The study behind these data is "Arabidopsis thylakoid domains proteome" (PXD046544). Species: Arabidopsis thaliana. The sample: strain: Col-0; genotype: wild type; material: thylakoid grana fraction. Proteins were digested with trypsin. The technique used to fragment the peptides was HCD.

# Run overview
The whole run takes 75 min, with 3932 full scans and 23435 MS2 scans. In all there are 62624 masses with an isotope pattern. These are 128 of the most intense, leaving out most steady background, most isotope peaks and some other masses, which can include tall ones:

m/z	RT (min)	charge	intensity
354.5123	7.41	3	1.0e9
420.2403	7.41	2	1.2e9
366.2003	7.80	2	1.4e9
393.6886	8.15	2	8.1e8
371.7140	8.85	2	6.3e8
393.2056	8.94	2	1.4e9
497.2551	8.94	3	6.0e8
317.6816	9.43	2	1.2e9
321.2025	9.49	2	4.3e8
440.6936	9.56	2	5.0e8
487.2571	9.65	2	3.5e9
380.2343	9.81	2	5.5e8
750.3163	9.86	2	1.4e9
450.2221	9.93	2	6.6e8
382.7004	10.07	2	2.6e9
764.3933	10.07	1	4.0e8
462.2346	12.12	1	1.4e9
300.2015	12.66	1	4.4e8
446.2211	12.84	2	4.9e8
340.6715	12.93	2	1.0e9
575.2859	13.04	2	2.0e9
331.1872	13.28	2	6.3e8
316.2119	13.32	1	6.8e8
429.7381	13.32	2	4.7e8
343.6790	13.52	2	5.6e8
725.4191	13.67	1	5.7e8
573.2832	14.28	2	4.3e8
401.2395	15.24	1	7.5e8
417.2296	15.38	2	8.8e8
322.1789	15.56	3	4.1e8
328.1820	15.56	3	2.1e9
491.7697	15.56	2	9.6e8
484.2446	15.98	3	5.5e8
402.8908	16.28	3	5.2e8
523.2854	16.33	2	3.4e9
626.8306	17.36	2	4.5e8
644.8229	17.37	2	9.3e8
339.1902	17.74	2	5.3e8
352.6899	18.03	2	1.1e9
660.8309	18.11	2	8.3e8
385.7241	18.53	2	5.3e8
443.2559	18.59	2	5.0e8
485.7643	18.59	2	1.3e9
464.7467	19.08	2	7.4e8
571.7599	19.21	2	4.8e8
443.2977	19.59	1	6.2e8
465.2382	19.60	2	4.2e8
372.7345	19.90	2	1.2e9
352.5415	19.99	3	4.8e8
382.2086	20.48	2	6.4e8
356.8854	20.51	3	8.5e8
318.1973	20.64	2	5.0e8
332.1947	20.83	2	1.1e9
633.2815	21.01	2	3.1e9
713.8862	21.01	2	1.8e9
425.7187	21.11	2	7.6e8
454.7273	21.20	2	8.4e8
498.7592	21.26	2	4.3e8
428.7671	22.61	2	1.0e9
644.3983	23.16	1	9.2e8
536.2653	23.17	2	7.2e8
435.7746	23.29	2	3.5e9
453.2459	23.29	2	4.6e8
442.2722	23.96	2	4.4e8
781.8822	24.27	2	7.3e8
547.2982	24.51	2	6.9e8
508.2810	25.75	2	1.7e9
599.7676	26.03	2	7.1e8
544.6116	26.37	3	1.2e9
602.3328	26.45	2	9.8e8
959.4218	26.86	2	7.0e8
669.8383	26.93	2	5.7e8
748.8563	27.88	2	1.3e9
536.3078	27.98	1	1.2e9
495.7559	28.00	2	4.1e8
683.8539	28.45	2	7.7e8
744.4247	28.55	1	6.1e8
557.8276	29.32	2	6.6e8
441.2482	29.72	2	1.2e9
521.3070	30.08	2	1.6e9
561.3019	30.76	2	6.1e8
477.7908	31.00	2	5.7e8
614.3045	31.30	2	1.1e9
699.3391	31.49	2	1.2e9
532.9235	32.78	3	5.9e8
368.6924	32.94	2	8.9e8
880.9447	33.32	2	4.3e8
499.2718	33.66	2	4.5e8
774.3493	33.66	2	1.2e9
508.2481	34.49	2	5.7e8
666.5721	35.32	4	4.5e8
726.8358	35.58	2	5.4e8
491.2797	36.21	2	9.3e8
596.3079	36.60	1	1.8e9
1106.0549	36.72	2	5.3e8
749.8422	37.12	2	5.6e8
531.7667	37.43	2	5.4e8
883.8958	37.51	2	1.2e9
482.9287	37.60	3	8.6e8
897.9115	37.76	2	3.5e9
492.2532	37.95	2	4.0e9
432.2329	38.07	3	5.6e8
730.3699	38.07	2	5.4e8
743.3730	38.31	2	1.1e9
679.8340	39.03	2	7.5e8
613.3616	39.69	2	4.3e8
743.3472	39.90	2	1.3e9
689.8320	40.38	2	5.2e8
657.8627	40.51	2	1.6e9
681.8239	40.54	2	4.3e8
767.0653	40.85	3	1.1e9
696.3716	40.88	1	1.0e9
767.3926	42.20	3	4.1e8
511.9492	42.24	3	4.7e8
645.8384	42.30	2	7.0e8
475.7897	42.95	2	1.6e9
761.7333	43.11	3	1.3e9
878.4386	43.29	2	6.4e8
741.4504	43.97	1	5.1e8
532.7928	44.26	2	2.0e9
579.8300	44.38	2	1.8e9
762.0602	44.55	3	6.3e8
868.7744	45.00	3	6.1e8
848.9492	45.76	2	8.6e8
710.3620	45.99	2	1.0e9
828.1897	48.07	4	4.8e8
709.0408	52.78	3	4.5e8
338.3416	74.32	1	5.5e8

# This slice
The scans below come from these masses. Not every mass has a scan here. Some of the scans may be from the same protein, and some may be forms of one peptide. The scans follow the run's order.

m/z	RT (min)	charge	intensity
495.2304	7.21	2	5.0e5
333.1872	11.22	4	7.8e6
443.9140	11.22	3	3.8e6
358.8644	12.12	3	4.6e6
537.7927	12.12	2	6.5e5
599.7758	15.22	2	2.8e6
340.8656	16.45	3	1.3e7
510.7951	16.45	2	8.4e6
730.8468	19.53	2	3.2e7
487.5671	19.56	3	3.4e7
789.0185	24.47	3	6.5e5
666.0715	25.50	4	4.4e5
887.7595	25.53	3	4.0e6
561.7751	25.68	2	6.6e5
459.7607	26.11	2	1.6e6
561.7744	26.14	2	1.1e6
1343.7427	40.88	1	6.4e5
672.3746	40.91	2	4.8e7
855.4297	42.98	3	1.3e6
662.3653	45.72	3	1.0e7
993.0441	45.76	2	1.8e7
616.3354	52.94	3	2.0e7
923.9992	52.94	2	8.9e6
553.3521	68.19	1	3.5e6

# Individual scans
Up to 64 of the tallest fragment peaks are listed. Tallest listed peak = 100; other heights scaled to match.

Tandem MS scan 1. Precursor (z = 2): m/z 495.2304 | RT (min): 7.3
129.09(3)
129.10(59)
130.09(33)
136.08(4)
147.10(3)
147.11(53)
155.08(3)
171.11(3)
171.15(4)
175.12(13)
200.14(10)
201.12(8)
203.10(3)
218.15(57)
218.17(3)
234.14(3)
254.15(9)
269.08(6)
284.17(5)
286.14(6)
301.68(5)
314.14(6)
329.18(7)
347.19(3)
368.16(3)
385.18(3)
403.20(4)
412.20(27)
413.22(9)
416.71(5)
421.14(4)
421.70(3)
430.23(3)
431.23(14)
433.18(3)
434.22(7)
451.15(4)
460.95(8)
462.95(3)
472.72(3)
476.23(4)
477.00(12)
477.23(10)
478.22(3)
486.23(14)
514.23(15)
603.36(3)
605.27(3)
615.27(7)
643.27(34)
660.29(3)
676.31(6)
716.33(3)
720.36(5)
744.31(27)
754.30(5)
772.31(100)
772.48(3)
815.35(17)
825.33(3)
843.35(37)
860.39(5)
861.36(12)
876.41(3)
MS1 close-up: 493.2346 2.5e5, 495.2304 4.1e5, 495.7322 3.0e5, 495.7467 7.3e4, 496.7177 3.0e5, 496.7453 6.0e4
Leading candidate: [Formyl]-ERAEEEAK
How sure: 0.85
Could also be: -
Protein: Protein PLASTID TRANSCRIPTIONALLY ACTIVE 16, chloroplastic (PTAC16, Q9STF2)
Peak assignments: 147.11 = y1, 218.15 = y2, 347.19 = y3, 476.23 = y4, 605.27 = y5, 676.31 = y6, 416.71 = y7^2, 314.14 = b2, 385.18 = b3, 514.23 = b4, 643.27 = b5, 772.31 = b6, 843.35 = b7, 129.10 = y1-18, 130.09 = y1-17, 200.14 = y2-18, 201.12 = y2-17, 329.18 = y3-18, 368.16 = b3-17, 754.30 = b6-18, 825.33 = b7-18, 615.27 = a5, 744.31 = a6, 815.35 = a7, 486.23 = prec-18^2

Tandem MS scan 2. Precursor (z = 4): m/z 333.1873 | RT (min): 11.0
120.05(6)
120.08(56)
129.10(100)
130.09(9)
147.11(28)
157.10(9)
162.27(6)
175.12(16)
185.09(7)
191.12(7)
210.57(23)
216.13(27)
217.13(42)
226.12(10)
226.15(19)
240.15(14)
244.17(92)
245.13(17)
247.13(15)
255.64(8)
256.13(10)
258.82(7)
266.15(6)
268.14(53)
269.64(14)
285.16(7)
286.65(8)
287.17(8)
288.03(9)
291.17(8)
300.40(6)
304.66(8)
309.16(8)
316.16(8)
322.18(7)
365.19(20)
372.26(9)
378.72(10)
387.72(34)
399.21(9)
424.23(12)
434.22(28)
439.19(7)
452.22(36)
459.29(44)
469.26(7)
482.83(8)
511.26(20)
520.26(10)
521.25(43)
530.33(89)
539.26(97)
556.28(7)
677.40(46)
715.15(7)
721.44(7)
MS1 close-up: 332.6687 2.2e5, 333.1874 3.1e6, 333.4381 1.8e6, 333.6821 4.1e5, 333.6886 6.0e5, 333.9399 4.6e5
Leading candidate: QRPSSPFASKPK
How sure: 0.99
Could also be: -
Protein: Protein PLASTID TRANSCRIPTIONALLY ACTIVE 16, chloroplastic (PTAC16, Q9STF2)
Peak assignments: 147.11 = y1, 244.17 = y2, 372.26 = y3, 459.29 = y4, 530.33 = y5, 677.40 = y6, 387.72 = y7^2, 258.82 = y7^3, 285.16 = b2, 469.26 = b4, 556.28 = b5, 129.10 = y1-18, 130.09 = y1-17, 226.15 = y2-18, 378.72 = y7-18^2, 268.14 = b2-17, 365.19 = b3-17, 452.22 = b4-17, 226.12 = b4-18^2, 539.26 = b5-17, 269.64 = b5-18^2, 157.10 = internal PS-28, 185.09 = internal PS, 216.13 = internal SK, 217.13 = internal PF-28, 245.13 = internal PF, 287.17 = internal ASK, 316.16 = internal PFA, 120.08 = imm F

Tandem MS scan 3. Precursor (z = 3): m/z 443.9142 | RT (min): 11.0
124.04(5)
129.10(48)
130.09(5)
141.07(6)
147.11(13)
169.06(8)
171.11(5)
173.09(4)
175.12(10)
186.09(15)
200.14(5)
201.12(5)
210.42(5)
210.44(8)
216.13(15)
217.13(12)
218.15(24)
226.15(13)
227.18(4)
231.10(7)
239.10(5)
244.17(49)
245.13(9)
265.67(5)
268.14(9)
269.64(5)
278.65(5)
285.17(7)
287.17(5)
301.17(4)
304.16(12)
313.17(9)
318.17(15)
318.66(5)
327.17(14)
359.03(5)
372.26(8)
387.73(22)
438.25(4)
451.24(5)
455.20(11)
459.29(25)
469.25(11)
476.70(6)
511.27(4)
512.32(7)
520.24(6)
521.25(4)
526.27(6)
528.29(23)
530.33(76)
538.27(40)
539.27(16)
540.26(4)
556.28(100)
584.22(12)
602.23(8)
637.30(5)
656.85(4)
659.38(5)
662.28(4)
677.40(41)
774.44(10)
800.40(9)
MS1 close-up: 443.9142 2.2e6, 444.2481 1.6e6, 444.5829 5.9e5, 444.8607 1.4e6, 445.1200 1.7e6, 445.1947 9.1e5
The same neutral mass as scan 2, in a different charge state and at about the same time. Shared peaks include that scan's b5, y1, y2, y3, y4, y5, y6 and y7^2.
Leading candidate: QRPSSPFASKPK
How sure: 0.99
Could also be: -
Protein: Protein PLASTID TRANSCRIPTIONALLY ACTIVE 16, chloroplastic (PTAC16, Q9STF2)
Peak assignments: 147.11 = y1, 244.17 = y2, 372.26 = y3, 459.29 = y4, 530.33 = y5, 265.67 = y5^2, 677.40 = y6, 774.44 = y7, 387.73 = y7^2, 285.17 = b2, 469.25 = b4, 556.28 = b5, 278.65 = b5^2, 327.17 = b6^2, 800.40 = b7, 129.10 = y1-18, 130.09 = y1-17, 226.15 = y2-18, 512.32 = y5-18, 659.38 = y6-18, 268.14 = b2-17, 451.24 = b4-18, 538.27 = b5-18, 269.64 = b5-18^2, 318.17 = b6-18^2, 528.29 = a5, 216.13 = internal SK, 217.13 = internal PF-28, 245.13 = internal PF, 287.17 = internal ASK

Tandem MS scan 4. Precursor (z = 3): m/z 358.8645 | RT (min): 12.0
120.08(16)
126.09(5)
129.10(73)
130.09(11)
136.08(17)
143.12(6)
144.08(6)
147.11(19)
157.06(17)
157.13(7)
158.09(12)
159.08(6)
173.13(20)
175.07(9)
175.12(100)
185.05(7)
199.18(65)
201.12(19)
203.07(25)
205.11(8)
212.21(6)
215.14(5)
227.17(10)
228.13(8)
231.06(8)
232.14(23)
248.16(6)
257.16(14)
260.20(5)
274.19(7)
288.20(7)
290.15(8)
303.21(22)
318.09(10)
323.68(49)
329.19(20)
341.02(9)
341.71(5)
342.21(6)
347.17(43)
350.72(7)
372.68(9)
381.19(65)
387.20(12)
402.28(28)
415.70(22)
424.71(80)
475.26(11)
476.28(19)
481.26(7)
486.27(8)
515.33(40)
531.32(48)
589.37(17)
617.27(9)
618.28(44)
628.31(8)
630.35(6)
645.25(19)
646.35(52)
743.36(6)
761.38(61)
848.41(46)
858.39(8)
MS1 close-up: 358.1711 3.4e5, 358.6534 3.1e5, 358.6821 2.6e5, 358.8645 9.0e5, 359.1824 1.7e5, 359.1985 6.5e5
Leading candidate: ILSN[Deamidated]DEVKR
How sure: 0.99
Could also be: -
Protein: Protein PLASTID TRANSCRIPTIONALLY ACTIVE 16, chloroplastic (PTAC16, Q9STF2)
Peak assignments: 175.12 = y1, 303.21 = y2, 402.28 = y3, 531.32 = y4, 646.35 = y5, 323.68 = y5^2, 761.38 = y6, 381.19 = y6^2, 848.41 = y7, 424.71 = y7^2, 227.17 = b2, 158.09 = y1-17, 257.16 = y4-18^2, 743.36 = y6-18, 372.68 = y6-17^2, 415.70 = y7-18^2, 199.18 = a2, 173.13 = internal LS-28, 175.07 = internal SN[Deamidated]-28, 185.05 = internal SN[Deamidated]-18, 201.12 = internal LS, 203.07 = internal SN[Deamidated], 231.06 = internal N[Deamidated]D, 318.09 = internal SN[Deamidated]D

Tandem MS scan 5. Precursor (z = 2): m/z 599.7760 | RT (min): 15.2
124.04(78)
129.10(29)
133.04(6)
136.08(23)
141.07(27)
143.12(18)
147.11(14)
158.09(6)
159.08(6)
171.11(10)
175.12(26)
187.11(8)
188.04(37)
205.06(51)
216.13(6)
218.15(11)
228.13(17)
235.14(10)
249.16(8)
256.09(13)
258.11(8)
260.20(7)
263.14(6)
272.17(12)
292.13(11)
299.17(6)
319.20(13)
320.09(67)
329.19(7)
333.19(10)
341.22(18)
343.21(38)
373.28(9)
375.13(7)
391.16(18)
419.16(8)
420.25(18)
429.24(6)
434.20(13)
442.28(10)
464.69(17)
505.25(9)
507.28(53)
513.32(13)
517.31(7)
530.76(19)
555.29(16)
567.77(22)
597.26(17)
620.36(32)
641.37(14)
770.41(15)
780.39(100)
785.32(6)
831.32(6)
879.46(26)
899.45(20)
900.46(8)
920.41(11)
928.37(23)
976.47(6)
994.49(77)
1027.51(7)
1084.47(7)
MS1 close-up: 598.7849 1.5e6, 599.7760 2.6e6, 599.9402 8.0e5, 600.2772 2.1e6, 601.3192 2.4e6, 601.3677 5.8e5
Leading candidate: GM[Oxidation]DVC[Carbamidomethyl]ISTTAK
How sure: 0.99
Could also be: -
Protein: Large ribosomal subunit protein uL5c (RPL5, O04603)
Peak assignments: 147.11 = y1, 218.15 = y2, 319.20 = y3, 420.25 = y4, 507.28 = y5, 620.36 = y6, 780.39 = y7, 879.46 = y8, 994.49 = y9, 205.06 = b2, 320.09 = b3, 419.16 = b4, 129.10 = y1-18, 976.47 = y9-18, 141.07 = b2-64, 256.09 = b3-64, 567.77 = prec-64^2, 375.13 = internal DVC[Carbamidomethyl], 133.04 = imm C(cam)

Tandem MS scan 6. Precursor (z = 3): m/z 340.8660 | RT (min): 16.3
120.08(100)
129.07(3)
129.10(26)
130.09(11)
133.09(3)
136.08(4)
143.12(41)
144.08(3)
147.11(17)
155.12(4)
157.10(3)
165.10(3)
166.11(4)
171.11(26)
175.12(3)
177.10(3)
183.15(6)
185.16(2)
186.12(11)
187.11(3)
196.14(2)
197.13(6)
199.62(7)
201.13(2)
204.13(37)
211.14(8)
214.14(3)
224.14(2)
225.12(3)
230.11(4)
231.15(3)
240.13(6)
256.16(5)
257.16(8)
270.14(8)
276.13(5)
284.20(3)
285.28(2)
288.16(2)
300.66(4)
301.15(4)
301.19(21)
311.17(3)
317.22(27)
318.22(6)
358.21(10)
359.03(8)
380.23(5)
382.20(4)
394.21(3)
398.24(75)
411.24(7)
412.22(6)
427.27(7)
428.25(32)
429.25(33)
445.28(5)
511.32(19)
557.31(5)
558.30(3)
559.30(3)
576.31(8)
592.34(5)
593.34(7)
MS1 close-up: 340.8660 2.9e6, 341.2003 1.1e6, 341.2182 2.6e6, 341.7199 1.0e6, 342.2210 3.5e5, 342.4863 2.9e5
Leading candidate: KQTAFQLGK
How sure: 0.99
Could also be: -
Protein: Protein PLASTID TRANSCRIPTIONALLY ACTIVE 16, chloroplastic (PTAC16, Q9STF2)
Peak assignments: 147.11 = y1, 204.13 = y2, 317.22 = y3, 445.28 = y4, 592.34 = y5, 257.16 = b2, 358.21 = b3, 429.25 = b4, 576.31 = b5, 129.10 = y1-18, 130.09 = y1-17, 186.12 = y2-18, 187.11 = y2-17, 427.27 = y4-18, 428.25 = y4-17, 288.16 = y5-17^2, 240.13 = b2-17, 120.08 = b2-18^2, 411.24 = b4-18, 412.22 = b4-17, 558.30 = b5-18, 143.12 = internal LG-28, 171.11 = internal LG, 230.11 = internal QT, 276.13 = internal FQ, 301.15 = internal QTA

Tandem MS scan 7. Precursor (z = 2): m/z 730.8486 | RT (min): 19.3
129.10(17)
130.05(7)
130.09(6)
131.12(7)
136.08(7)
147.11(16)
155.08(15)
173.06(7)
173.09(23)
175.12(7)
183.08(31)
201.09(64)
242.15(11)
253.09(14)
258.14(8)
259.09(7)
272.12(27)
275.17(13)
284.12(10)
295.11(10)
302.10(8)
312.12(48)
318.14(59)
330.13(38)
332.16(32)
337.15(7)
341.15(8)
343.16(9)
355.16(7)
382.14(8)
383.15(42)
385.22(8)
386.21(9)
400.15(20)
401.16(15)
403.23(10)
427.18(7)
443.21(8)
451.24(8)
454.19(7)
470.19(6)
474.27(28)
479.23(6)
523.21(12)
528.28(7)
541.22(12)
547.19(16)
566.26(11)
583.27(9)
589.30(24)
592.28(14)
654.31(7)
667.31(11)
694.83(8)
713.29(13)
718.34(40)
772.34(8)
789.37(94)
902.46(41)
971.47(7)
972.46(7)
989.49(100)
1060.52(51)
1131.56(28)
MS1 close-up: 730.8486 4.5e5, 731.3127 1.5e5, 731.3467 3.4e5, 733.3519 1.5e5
Leading candidate: EAEAASLAEDAQQK
How sure: 0.99
Could also be: -
Protein: Protein PLASTID TRANSCRIPTIONALLY ACTIVE 16, chloroplastic (PTAC16, Q9STF2)
Peak assignments: 147.11 = y1, 275.17 = y2, 403.23 = y3, 474.27 = y4, 589.30 = y5, 718.34 = y6, 789.37 = y7, 902.46 = y8, 989.49 = y9, 1060.52 = y10, 1131.56 = y11, 201.09 = b2, 330.13 = b3, 401.16 = b4, 129.10 = y1-18, 130.09 = y1-17, 258.14 = y2-17, 385.22 = y3-18, 772.34 = y7-17, 971.47 = y9-18, 972.46 = y9-17, 183.08 = b2-18, 312.12 = b3-18, 383.15 = b4-18, 454.19 = b5-18, 541.22 = b6-18, 654.31 = b7-18, 173.09 = a2, 272.12 = internal AEA, 343.16 = internal AEAA

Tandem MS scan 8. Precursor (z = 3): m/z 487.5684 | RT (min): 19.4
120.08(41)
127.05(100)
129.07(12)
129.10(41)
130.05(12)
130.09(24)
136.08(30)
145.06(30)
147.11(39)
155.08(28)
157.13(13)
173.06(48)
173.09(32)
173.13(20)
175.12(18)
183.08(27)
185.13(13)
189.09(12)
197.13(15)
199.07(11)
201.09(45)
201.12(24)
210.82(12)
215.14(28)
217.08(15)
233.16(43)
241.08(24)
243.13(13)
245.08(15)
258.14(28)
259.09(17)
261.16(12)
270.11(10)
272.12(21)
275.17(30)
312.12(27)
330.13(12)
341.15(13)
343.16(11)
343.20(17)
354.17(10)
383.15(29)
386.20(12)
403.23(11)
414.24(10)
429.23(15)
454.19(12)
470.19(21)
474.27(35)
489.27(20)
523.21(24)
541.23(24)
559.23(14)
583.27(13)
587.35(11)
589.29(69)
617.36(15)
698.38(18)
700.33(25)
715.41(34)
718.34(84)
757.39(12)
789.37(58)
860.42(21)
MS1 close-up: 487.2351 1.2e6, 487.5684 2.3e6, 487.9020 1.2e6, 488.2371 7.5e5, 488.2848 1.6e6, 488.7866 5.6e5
The same neutral mass as scan 7, at another charge and at about the same time. The peaks in common include that scan's b3, y1, y2, y3, y4, y5, y6 and y7.
Leading candidate: EAEAASLAEDAQQK
How sure: 0.99
Could also be: -
Protein: Protein PLASTID TRANSCRIPTIONALLY ACTIVE 16, chloroplastic (PTAC16, Q9STF2)
Peak assignments: 147.11 = y1, 275.17 = y2, 403.23 = y3, 474.27 = y4, 589.29 = y5, 718.34 = y6, 789.37 = y7, 201.09 = b2, 330.13 = b3, 559.23 = b6, 129.10 = y1-18, 130.09 = y1-17, 258.14 = y2-17, 386.20 = y3-17, 700.33 = y6-18, 183.08 = b2-18, 312.12 = b3-18, 383.15 = b4-18, 454.19 = b5-18, 541.23 = b6-18, 173.09 = a2, 157.13 = internal LA-28, 173.13 = internal SL-28, 185.13 = internal LA, 201.12 = internal SL, 217.08 = internal ED-28, 245.08 = internal ED, 272.12 = internal AEA, 343.16 = internal AEAA, 343.20 = internal AASL

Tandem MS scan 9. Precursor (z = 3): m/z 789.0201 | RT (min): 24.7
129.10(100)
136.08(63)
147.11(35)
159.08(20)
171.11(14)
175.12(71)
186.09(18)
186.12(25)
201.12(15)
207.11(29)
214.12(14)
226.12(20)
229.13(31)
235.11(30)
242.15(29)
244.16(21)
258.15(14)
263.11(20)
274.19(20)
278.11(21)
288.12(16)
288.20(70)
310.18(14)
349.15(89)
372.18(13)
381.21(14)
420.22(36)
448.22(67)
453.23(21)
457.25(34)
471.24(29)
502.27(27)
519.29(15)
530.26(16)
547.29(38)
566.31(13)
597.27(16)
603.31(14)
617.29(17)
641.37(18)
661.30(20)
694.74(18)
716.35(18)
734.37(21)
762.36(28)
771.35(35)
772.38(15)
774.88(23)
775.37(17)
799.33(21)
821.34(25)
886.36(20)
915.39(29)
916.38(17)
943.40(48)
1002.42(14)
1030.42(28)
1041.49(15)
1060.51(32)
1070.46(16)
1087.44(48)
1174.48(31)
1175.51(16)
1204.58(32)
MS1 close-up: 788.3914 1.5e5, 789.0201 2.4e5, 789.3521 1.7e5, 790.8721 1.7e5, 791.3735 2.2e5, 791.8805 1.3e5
Leading candidate: AYNVVVSAEGSNSGSGS[Formyl]SSSEAYK
How sure: 0.70
Could also be: AYNVVVSAEGSNSGSGSSSS[Formyl]EAYK [0.05]; AYNVVVSAEGSNSGSGSS[Formyl]SSEAYK [0.05]; AYNVVVSAEGSNSGSGSSS[Formyl]SEAYK [0.05]
Same sequence; the site is what is uncertain.
Protein: Protein PLASTID TRANSCRIPTIONALLY ACTIVE 16, chloroplastic (PTAC16, Q9STF2)
Peak assignments for the leading candidate: 147.11 = y1, 310.18 = y2, 381.21 = y3, 771.35 = y7, 886.36 = y8, 943.40 = y9, 1030.42 = y10, 1087.44 = y11, 1174.48 = y12, 235.11 = b2, 349.15 = b3, 448.22 = b4, 547.29 = b5, 129.10 = y1-18, 530.26 = b5-17, 716.35 = b7-17, 1060.51 = b11-17, 207.11 = a2, 420.22 = a4, 519.29 = a5, 258.15 = internal VSA, 288.12 = internal SAE, 136.08 = imm Y

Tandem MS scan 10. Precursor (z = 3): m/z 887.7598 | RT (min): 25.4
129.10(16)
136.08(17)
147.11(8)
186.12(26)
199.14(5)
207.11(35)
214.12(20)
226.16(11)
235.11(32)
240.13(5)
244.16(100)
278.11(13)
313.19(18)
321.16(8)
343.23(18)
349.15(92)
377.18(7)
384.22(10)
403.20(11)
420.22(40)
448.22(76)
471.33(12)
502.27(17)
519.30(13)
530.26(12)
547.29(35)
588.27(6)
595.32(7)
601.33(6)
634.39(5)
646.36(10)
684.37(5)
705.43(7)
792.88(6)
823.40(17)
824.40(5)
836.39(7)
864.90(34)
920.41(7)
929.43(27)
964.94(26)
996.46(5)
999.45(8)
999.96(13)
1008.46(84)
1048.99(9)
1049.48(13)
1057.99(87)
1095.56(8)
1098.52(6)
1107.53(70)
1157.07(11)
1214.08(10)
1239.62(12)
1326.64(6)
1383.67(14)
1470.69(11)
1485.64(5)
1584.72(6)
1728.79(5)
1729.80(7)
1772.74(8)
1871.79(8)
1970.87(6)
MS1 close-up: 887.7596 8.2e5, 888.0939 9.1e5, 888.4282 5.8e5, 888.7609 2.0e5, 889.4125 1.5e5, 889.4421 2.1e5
Leading candidate: AYNVVVSAEGSNSGSGSSSSEAYKVPK
How sure: 0.99
Could also be: -
Protein: Protein PLASTID TRANSCRIPTIONALLY ACTIVE 16, chloroplastic (PTAC16, Q9STF2)
Peak assignments: 147.11 = y1, 244.16 = y2, 343.23 = y3, 471.33 = y4, 634.39 = y5, 705.43 = y6, 1095.56 = y10, 1239.62 = y12, 1326.64 = y13, 1383.67 = y14, 1470.69 = y15, 792.88 = y16^2, 836.39 = y17^2, 1728.79 = y18, 864.90 = y18^2, 929.43 = y19^2, 964.94 = y20^2, 1008.46 = y21^2, 1057.99 = y22^2, 1107.53 = y23^2, 1157.07 = y24^2, 1214.08 = y25^2, 235.11 = b2, 349.15 = b3, 448.22 = b4, 547.29 = b5, 646.36 = b6, 129.10 = y1-18, 226.16 = y2-18, 920.41 = y19-18^2, 999.45 = y21-18^2, 999.96 = y21-17^2, 1048.99 = y22-18^2, 1049.48 = y22-17^2, 1098.52 = y23-18^2, 530.26 = b5-17, 207.11 = a2, 321.16 = a3, 420.22 = a4, 186.12 = internal NV-28, 199.14 = internal VV, 214.12 = internal NV, 278.11 = internal YN, 313.19 = internal NVV, 377.18 = internal YNV, 136.08 = imm Y, 1729.80 = y18+i

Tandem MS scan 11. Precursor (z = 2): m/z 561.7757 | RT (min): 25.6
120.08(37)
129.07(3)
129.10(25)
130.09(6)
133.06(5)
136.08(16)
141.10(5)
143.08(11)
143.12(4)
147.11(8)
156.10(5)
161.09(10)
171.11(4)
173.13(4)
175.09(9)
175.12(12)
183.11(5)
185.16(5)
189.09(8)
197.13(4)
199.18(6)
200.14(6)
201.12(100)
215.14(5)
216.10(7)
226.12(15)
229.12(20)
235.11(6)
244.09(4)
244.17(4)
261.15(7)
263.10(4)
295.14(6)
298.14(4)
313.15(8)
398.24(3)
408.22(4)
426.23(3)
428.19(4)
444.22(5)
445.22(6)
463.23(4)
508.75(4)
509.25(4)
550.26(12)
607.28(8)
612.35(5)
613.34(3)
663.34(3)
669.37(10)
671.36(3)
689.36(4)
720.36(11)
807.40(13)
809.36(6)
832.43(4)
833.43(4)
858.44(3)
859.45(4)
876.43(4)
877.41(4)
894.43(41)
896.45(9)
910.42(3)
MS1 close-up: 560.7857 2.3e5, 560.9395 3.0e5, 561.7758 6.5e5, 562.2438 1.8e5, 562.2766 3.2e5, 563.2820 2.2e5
Leading candidate: DISSGLSW[Oxidation]NK
How sure: 0.90
Could also be: -
Protein: Protein PLASTID TRANSCRIPTIONALLY ACTIVE 16, chloroplastic (PTAC16, Q9STF2)
Peak assignments: 147.11 = y1, 261.15 = y2, 463.23 = y3, 550.26 = y4, 663.34 = y5, 720.36 = y6, 807.40 = y7, 894.43 = y8, 229.12 = b2, 129.10 = y1-18, 130.09 = y1-17, 445.22 = y3-18, 876.43 = y8-18, 877.41 = y8-17, 298.14 = b3-18, 201.12 = a2, 143.12 = internal GL-28, 171.11 = internal GL

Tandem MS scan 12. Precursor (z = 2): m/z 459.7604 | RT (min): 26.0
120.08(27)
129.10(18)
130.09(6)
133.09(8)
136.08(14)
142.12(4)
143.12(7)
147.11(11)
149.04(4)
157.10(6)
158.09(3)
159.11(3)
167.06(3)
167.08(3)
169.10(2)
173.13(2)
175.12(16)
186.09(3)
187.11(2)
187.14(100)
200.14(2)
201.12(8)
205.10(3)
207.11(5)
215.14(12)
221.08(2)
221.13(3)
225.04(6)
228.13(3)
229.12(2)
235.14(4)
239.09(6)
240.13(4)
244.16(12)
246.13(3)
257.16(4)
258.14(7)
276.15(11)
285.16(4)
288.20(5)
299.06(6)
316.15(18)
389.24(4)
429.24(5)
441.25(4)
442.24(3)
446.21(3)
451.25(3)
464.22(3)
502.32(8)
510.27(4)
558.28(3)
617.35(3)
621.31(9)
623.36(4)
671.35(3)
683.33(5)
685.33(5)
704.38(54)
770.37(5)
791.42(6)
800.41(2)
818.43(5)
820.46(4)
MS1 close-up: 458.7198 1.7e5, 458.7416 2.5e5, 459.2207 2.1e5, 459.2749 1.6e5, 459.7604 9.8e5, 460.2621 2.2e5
Leading candidate: TISDLIEK
How sure: 0.99
Could also be: -
Protein: Protein PLASTID TRANSCRIPTIONALLY ACTIVE 16, chloroplastic (PTAC16, Q9STF2)
Peak assignments: 147.11 = y1, 276.15 = y2, 389.24 = y3, 502.32 = y4, 617.35 = y5, 704.38 = y6, 215.14 = b2, 129.10 = y1-18, 130.09 = y1-17, 258.14 = y2-18, 187.14 = a2, 451.25 = prec-17^2, 173.13 = internal IS-28, 201.12 = internal IS, 229.12 = internal DL, 316.15 = internal ISD, 429.24 = internal ISDL

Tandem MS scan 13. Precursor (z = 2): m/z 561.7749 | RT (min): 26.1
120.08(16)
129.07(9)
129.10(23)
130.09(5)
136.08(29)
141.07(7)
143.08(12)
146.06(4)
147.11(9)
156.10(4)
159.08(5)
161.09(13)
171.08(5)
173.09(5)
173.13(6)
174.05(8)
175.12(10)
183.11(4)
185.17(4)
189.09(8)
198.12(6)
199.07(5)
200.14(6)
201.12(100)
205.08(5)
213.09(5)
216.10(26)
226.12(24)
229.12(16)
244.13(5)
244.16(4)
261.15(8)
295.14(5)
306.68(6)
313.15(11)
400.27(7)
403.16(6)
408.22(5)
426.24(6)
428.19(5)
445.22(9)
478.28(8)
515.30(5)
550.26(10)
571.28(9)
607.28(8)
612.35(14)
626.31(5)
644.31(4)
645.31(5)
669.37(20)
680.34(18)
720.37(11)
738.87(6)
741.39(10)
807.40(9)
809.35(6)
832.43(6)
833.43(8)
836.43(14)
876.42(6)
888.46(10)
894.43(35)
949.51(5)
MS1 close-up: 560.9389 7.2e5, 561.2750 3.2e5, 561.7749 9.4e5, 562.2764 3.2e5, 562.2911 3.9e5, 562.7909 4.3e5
Same precursor as scan 11. Shared peaks include that scan's b2, y1, y2, y4, y6, y7 and y8.
Leading candidate: DISSGLSW[Oxidation]NK
How sure: 0.75
Could also be: -
Protein: Protein PLASTID TRANSCRIPTIONALLY ACTIVE 16, chloroplastic (PTAC16, Q9STF2), if the peptide is right
Peak assignments: 147.11 = y1, 261.15 = y2, 550.26 = y4, 720.37 = y6, 807.40 = y7, 894.43 = y8, 229.12 = b2, 129.10 = y1-18, 130.09 = y1-17, 244.13 = y2-17, 445.22 = y3-18, 876.42 = y8-18, 201.12 = a2

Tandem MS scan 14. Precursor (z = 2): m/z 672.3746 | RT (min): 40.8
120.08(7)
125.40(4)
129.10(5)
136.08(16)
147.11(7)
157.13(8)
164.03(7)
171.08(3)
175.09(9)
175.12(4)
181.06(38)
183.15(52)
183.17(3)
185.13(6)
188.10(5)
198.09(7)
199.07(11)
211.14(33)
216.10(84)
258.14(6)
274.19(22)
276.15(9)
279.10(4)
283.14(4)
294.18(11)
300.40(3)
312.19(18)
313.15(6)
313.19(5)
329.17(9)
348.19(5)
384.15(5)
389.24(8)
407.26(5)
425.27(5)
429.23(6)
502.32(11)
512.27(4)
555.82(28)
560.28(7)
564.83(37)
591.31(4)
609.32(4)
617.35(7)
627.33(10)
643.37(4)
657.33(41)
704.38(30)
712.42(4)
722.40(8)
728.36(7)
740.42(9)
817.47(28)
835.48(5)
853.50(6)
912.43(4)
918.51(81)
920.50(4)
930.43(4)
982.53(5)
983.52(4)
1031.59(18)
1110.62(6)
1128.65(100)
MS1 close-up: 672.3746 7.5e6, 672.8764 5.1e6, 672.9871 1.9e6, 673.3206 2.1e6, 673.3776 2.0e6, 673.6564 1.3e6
Against scan 12, this peptide measures about 425.23 Da heavier. The peaks in common include scan 12's y1, y2, y3, y4, y5 and y6.
Leading candidate: SQPLTISDLIEK
How sure: 0.99
Could also be: -
Protein: Protein PLASTID TRANSCRIPTIONALLY ACTIVE 16, chloroplastic (PTAC16, Q9STF2)
Peak assignments: 147.11 = y1, 276.15 = y2, 389.24 = y3, 502.32 = y4, 617.35 = y5, 704.38 = y6, 817.47 = y7, 918.51 = y8, 1031.59 = y9, 1128.65 = y10, 564.83 = y10^2, 216.10 = b2, 313.15 = b3, 129.10 = y1-18, 258.14 = y2-18, 555.82 = y10-18^2, 198.09 = b2-18, 199.07 = b2-17, 188.10 = a2, 183.15 = internal PL-28, 211.14 = internal PL, 294.18 = internal PLT-18, 312.19 = internal PLT, 425.27 = internal PLTI, 429.23 = internal ISDL, 627.33 = internal PLTISD

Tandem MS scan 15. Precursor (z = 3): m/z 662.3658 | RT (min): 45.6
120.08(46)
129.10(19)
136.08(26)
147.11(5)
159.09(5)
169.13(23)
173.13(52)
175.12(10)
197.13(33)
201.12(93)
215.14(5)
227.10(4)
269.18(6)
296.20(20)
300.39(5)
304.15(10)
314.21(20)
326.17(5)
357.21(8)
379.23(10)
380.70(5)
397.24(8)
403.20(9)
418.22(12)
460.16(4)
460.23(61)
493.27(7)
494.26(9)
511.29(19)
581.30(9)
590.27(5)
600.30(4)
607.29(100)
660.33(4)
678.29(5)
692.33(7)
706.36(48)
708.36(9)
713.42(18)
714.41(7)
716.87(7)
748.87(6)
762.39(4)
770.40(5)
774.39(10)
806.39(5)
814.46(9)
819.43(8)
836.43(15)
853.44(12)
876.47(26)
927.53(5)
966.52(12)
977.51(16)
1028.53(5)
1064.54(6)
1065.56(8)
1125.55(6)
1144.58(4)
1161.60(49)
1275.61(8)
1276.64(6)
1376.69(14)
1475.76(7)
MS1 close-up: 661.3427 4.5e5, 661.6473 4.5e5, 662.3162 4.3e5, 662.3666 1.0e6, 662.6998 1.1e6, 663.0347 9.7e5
Leading candidate: SLIPVVTNPSTGLVFGNNR
How sure: 0.99
Could also be: -
Protein: Protein PLASTID TRANSCRIPTIONALLY ACTIVE 16, chloroplastic (PTAC16, Q9STF2)
Peak assignments: 175.12 = y1, 403.20 = y3, 460.23 = y4, 607.29 = y5, 304.15 = y5^2, 706.36 = y6, 876.47 = y8, 977.51 = y9, 1064.54 = y10, 1161.60 = y11, 581.30 = y11^2, 1376.69 = y13, 1475.76 = y14, 201.12 = b2, 314.21 = b3, 590.27 = y5-17, 1144.58 = y11-17, 296.20 = b3-18, 173.13 = a2, 169.13 = internal PV-28, 197.13 = internal PV, 397.24 = internal PVVT, 511.29 = internal PVVTN, 120.08 = imm F

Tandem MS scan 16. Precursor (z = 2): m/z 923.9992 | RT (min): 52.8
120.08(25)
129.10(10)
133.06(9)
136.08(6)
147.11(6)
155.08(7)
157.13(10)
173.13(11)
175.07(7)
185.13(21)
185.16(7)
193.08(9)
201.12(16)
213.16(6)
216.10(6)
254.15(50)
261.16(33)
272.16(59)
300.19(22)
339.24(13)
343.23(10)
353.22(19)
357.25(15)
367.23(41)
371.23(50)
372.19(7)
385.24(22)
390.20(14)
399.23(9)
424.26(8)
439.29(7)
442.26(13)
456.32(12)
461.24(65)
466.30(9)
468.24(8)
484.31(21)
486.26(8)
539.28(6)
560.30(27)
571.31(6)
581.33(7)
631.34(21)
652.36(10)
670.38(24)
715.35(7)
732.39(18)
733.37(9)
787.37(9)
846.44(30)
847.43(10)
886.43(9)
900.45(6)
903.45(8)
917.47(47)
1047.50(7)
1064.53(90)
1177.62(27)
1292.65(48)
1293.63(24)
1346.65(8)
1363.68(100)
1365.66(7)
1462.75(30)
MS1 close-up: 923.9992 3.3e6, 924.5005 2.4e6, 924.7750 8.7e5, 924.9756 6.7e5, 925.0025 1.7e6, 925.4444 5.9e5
Leading candidate: IASLVADIFANTAVAENK
How sure: 0.99
Could also be: -
Protein: Protein PLASTID TRANSCRIPTIONALLY ACTIVE 16, chloroplastic (PTAC16, Q9STF2)
Peak assignments: 147.11 = y1, 261.16 = y2, 390.20 = y3, 461.24 = y4, 560.30 = y5, 631.34 = y6, 732.39 = y7, 846.44 = y8, 917.47 = y9, 1064.53 = y10, 1177.62 = y11, 1292.65 = y12, 1363.68 = y13, 1462.75 = y14, 185.13 = b2, 272.16 = b3, 385.24 = b4, 484.31 = b5, 670.38 = b7, 129.10 = y1-18, 372.19 = y3-18, 900.45 = y9-17, 1047.50 = y10-17, 1346.65 = y13-17, 254.15 = b3-18, 367.23 = b4-18, 466.30 = b5-18, 652.36 = b7-18, 157.13 = a2, 357.25 = a4, 456.32 = a5, 173.13 = internal SL-28, 185.16 = internal LV-28, 201.12 = internal SL, 213.16 = internal LV, 216.10 = internal NT, 300.19 = internal SLV, 371.23 = internal ASLV, 399.23 = internal LVAD, 120.08 = imm F

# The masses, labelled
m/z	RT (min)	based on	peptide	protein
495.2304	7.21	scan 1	[Formyl]-ERAEEEAK	PTAC16
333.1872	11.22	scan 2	QRPSSPFASKPK	PTAC16
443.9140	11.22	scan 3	QRPSSPFASKPK	PTAC16
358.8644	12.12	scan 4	ILSN[Deamidated]DEVKR	PTAC16
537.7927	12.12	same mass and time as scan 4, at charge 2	ILSN[Deamidated]DEVKR	PTAC16
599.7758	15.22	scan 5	GM[Oxidation]DVC[Carbamidomethyl]ISTTAK	RPL5
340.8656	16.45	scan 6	KQTAFQLGK	PTAC16
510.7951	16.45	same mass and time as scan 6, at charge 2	KQTAFQLGK	PTAC16
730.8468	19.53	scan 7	EAEAASLAEDAQQK	PTAC16
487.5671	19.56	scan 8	EAEAASLAEDAQQK	PTAC16
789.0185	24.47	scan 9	AYNVVVSAEGSNSGSGS[Formyl]SSSEAYK (site uncertain)	PTAC16
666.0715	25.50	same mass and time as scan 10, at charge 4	AYNVVVSAEGSNSGSGSSSSEAYKVPK	PTAC16
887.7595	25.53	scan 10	AYNVVVSAEGSNSGSGSSSSEAYKVPK	PTAC16
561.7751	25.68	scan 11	DISSGLSW[Oxidation]NK	PTAC16
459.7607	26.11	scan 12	TISDLIEK	PTAC16
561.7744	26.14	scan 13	DISSGLSW[Oxidation]NK (uncertain)	PTAC16, if the peptide is right
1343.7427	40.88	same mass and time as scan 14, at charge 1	SQPLTISDLIEK	PTAC16
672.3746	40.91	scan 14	SQPLTISDLIEK	PTAC16
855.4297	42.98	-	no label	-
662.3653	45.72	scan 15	SLIPVVTNPSTGLVFGNNR	PTAC16
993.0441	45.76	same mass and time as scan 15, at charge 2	SLIPVVTNPSTGLVFGNNR	PTAC16
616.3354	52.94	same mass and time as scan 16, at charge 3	IASLVADIFANTAVAENK	PTAC16
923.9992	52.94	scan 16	IASLVADIFANTAVAENK	PTAC16
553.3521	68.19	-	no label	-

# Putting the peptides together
- Scans 1, 2, 3, 4, 6, 7, 8, 9, 10, 11, 12, 14, 15 and 16: 12 peptides of Protein PLASTID TRANSCRIPTIONALLY ACTIVE 16, chloroplastic (PTAC16, Q9STF2). These scans cover residues 32-40, 69-87, 140-148, 237-248, 272-298, 301-318, 356-363, 390-403, 420-429 and 470-481 of its 510 residues. Scan 13 may belong here too.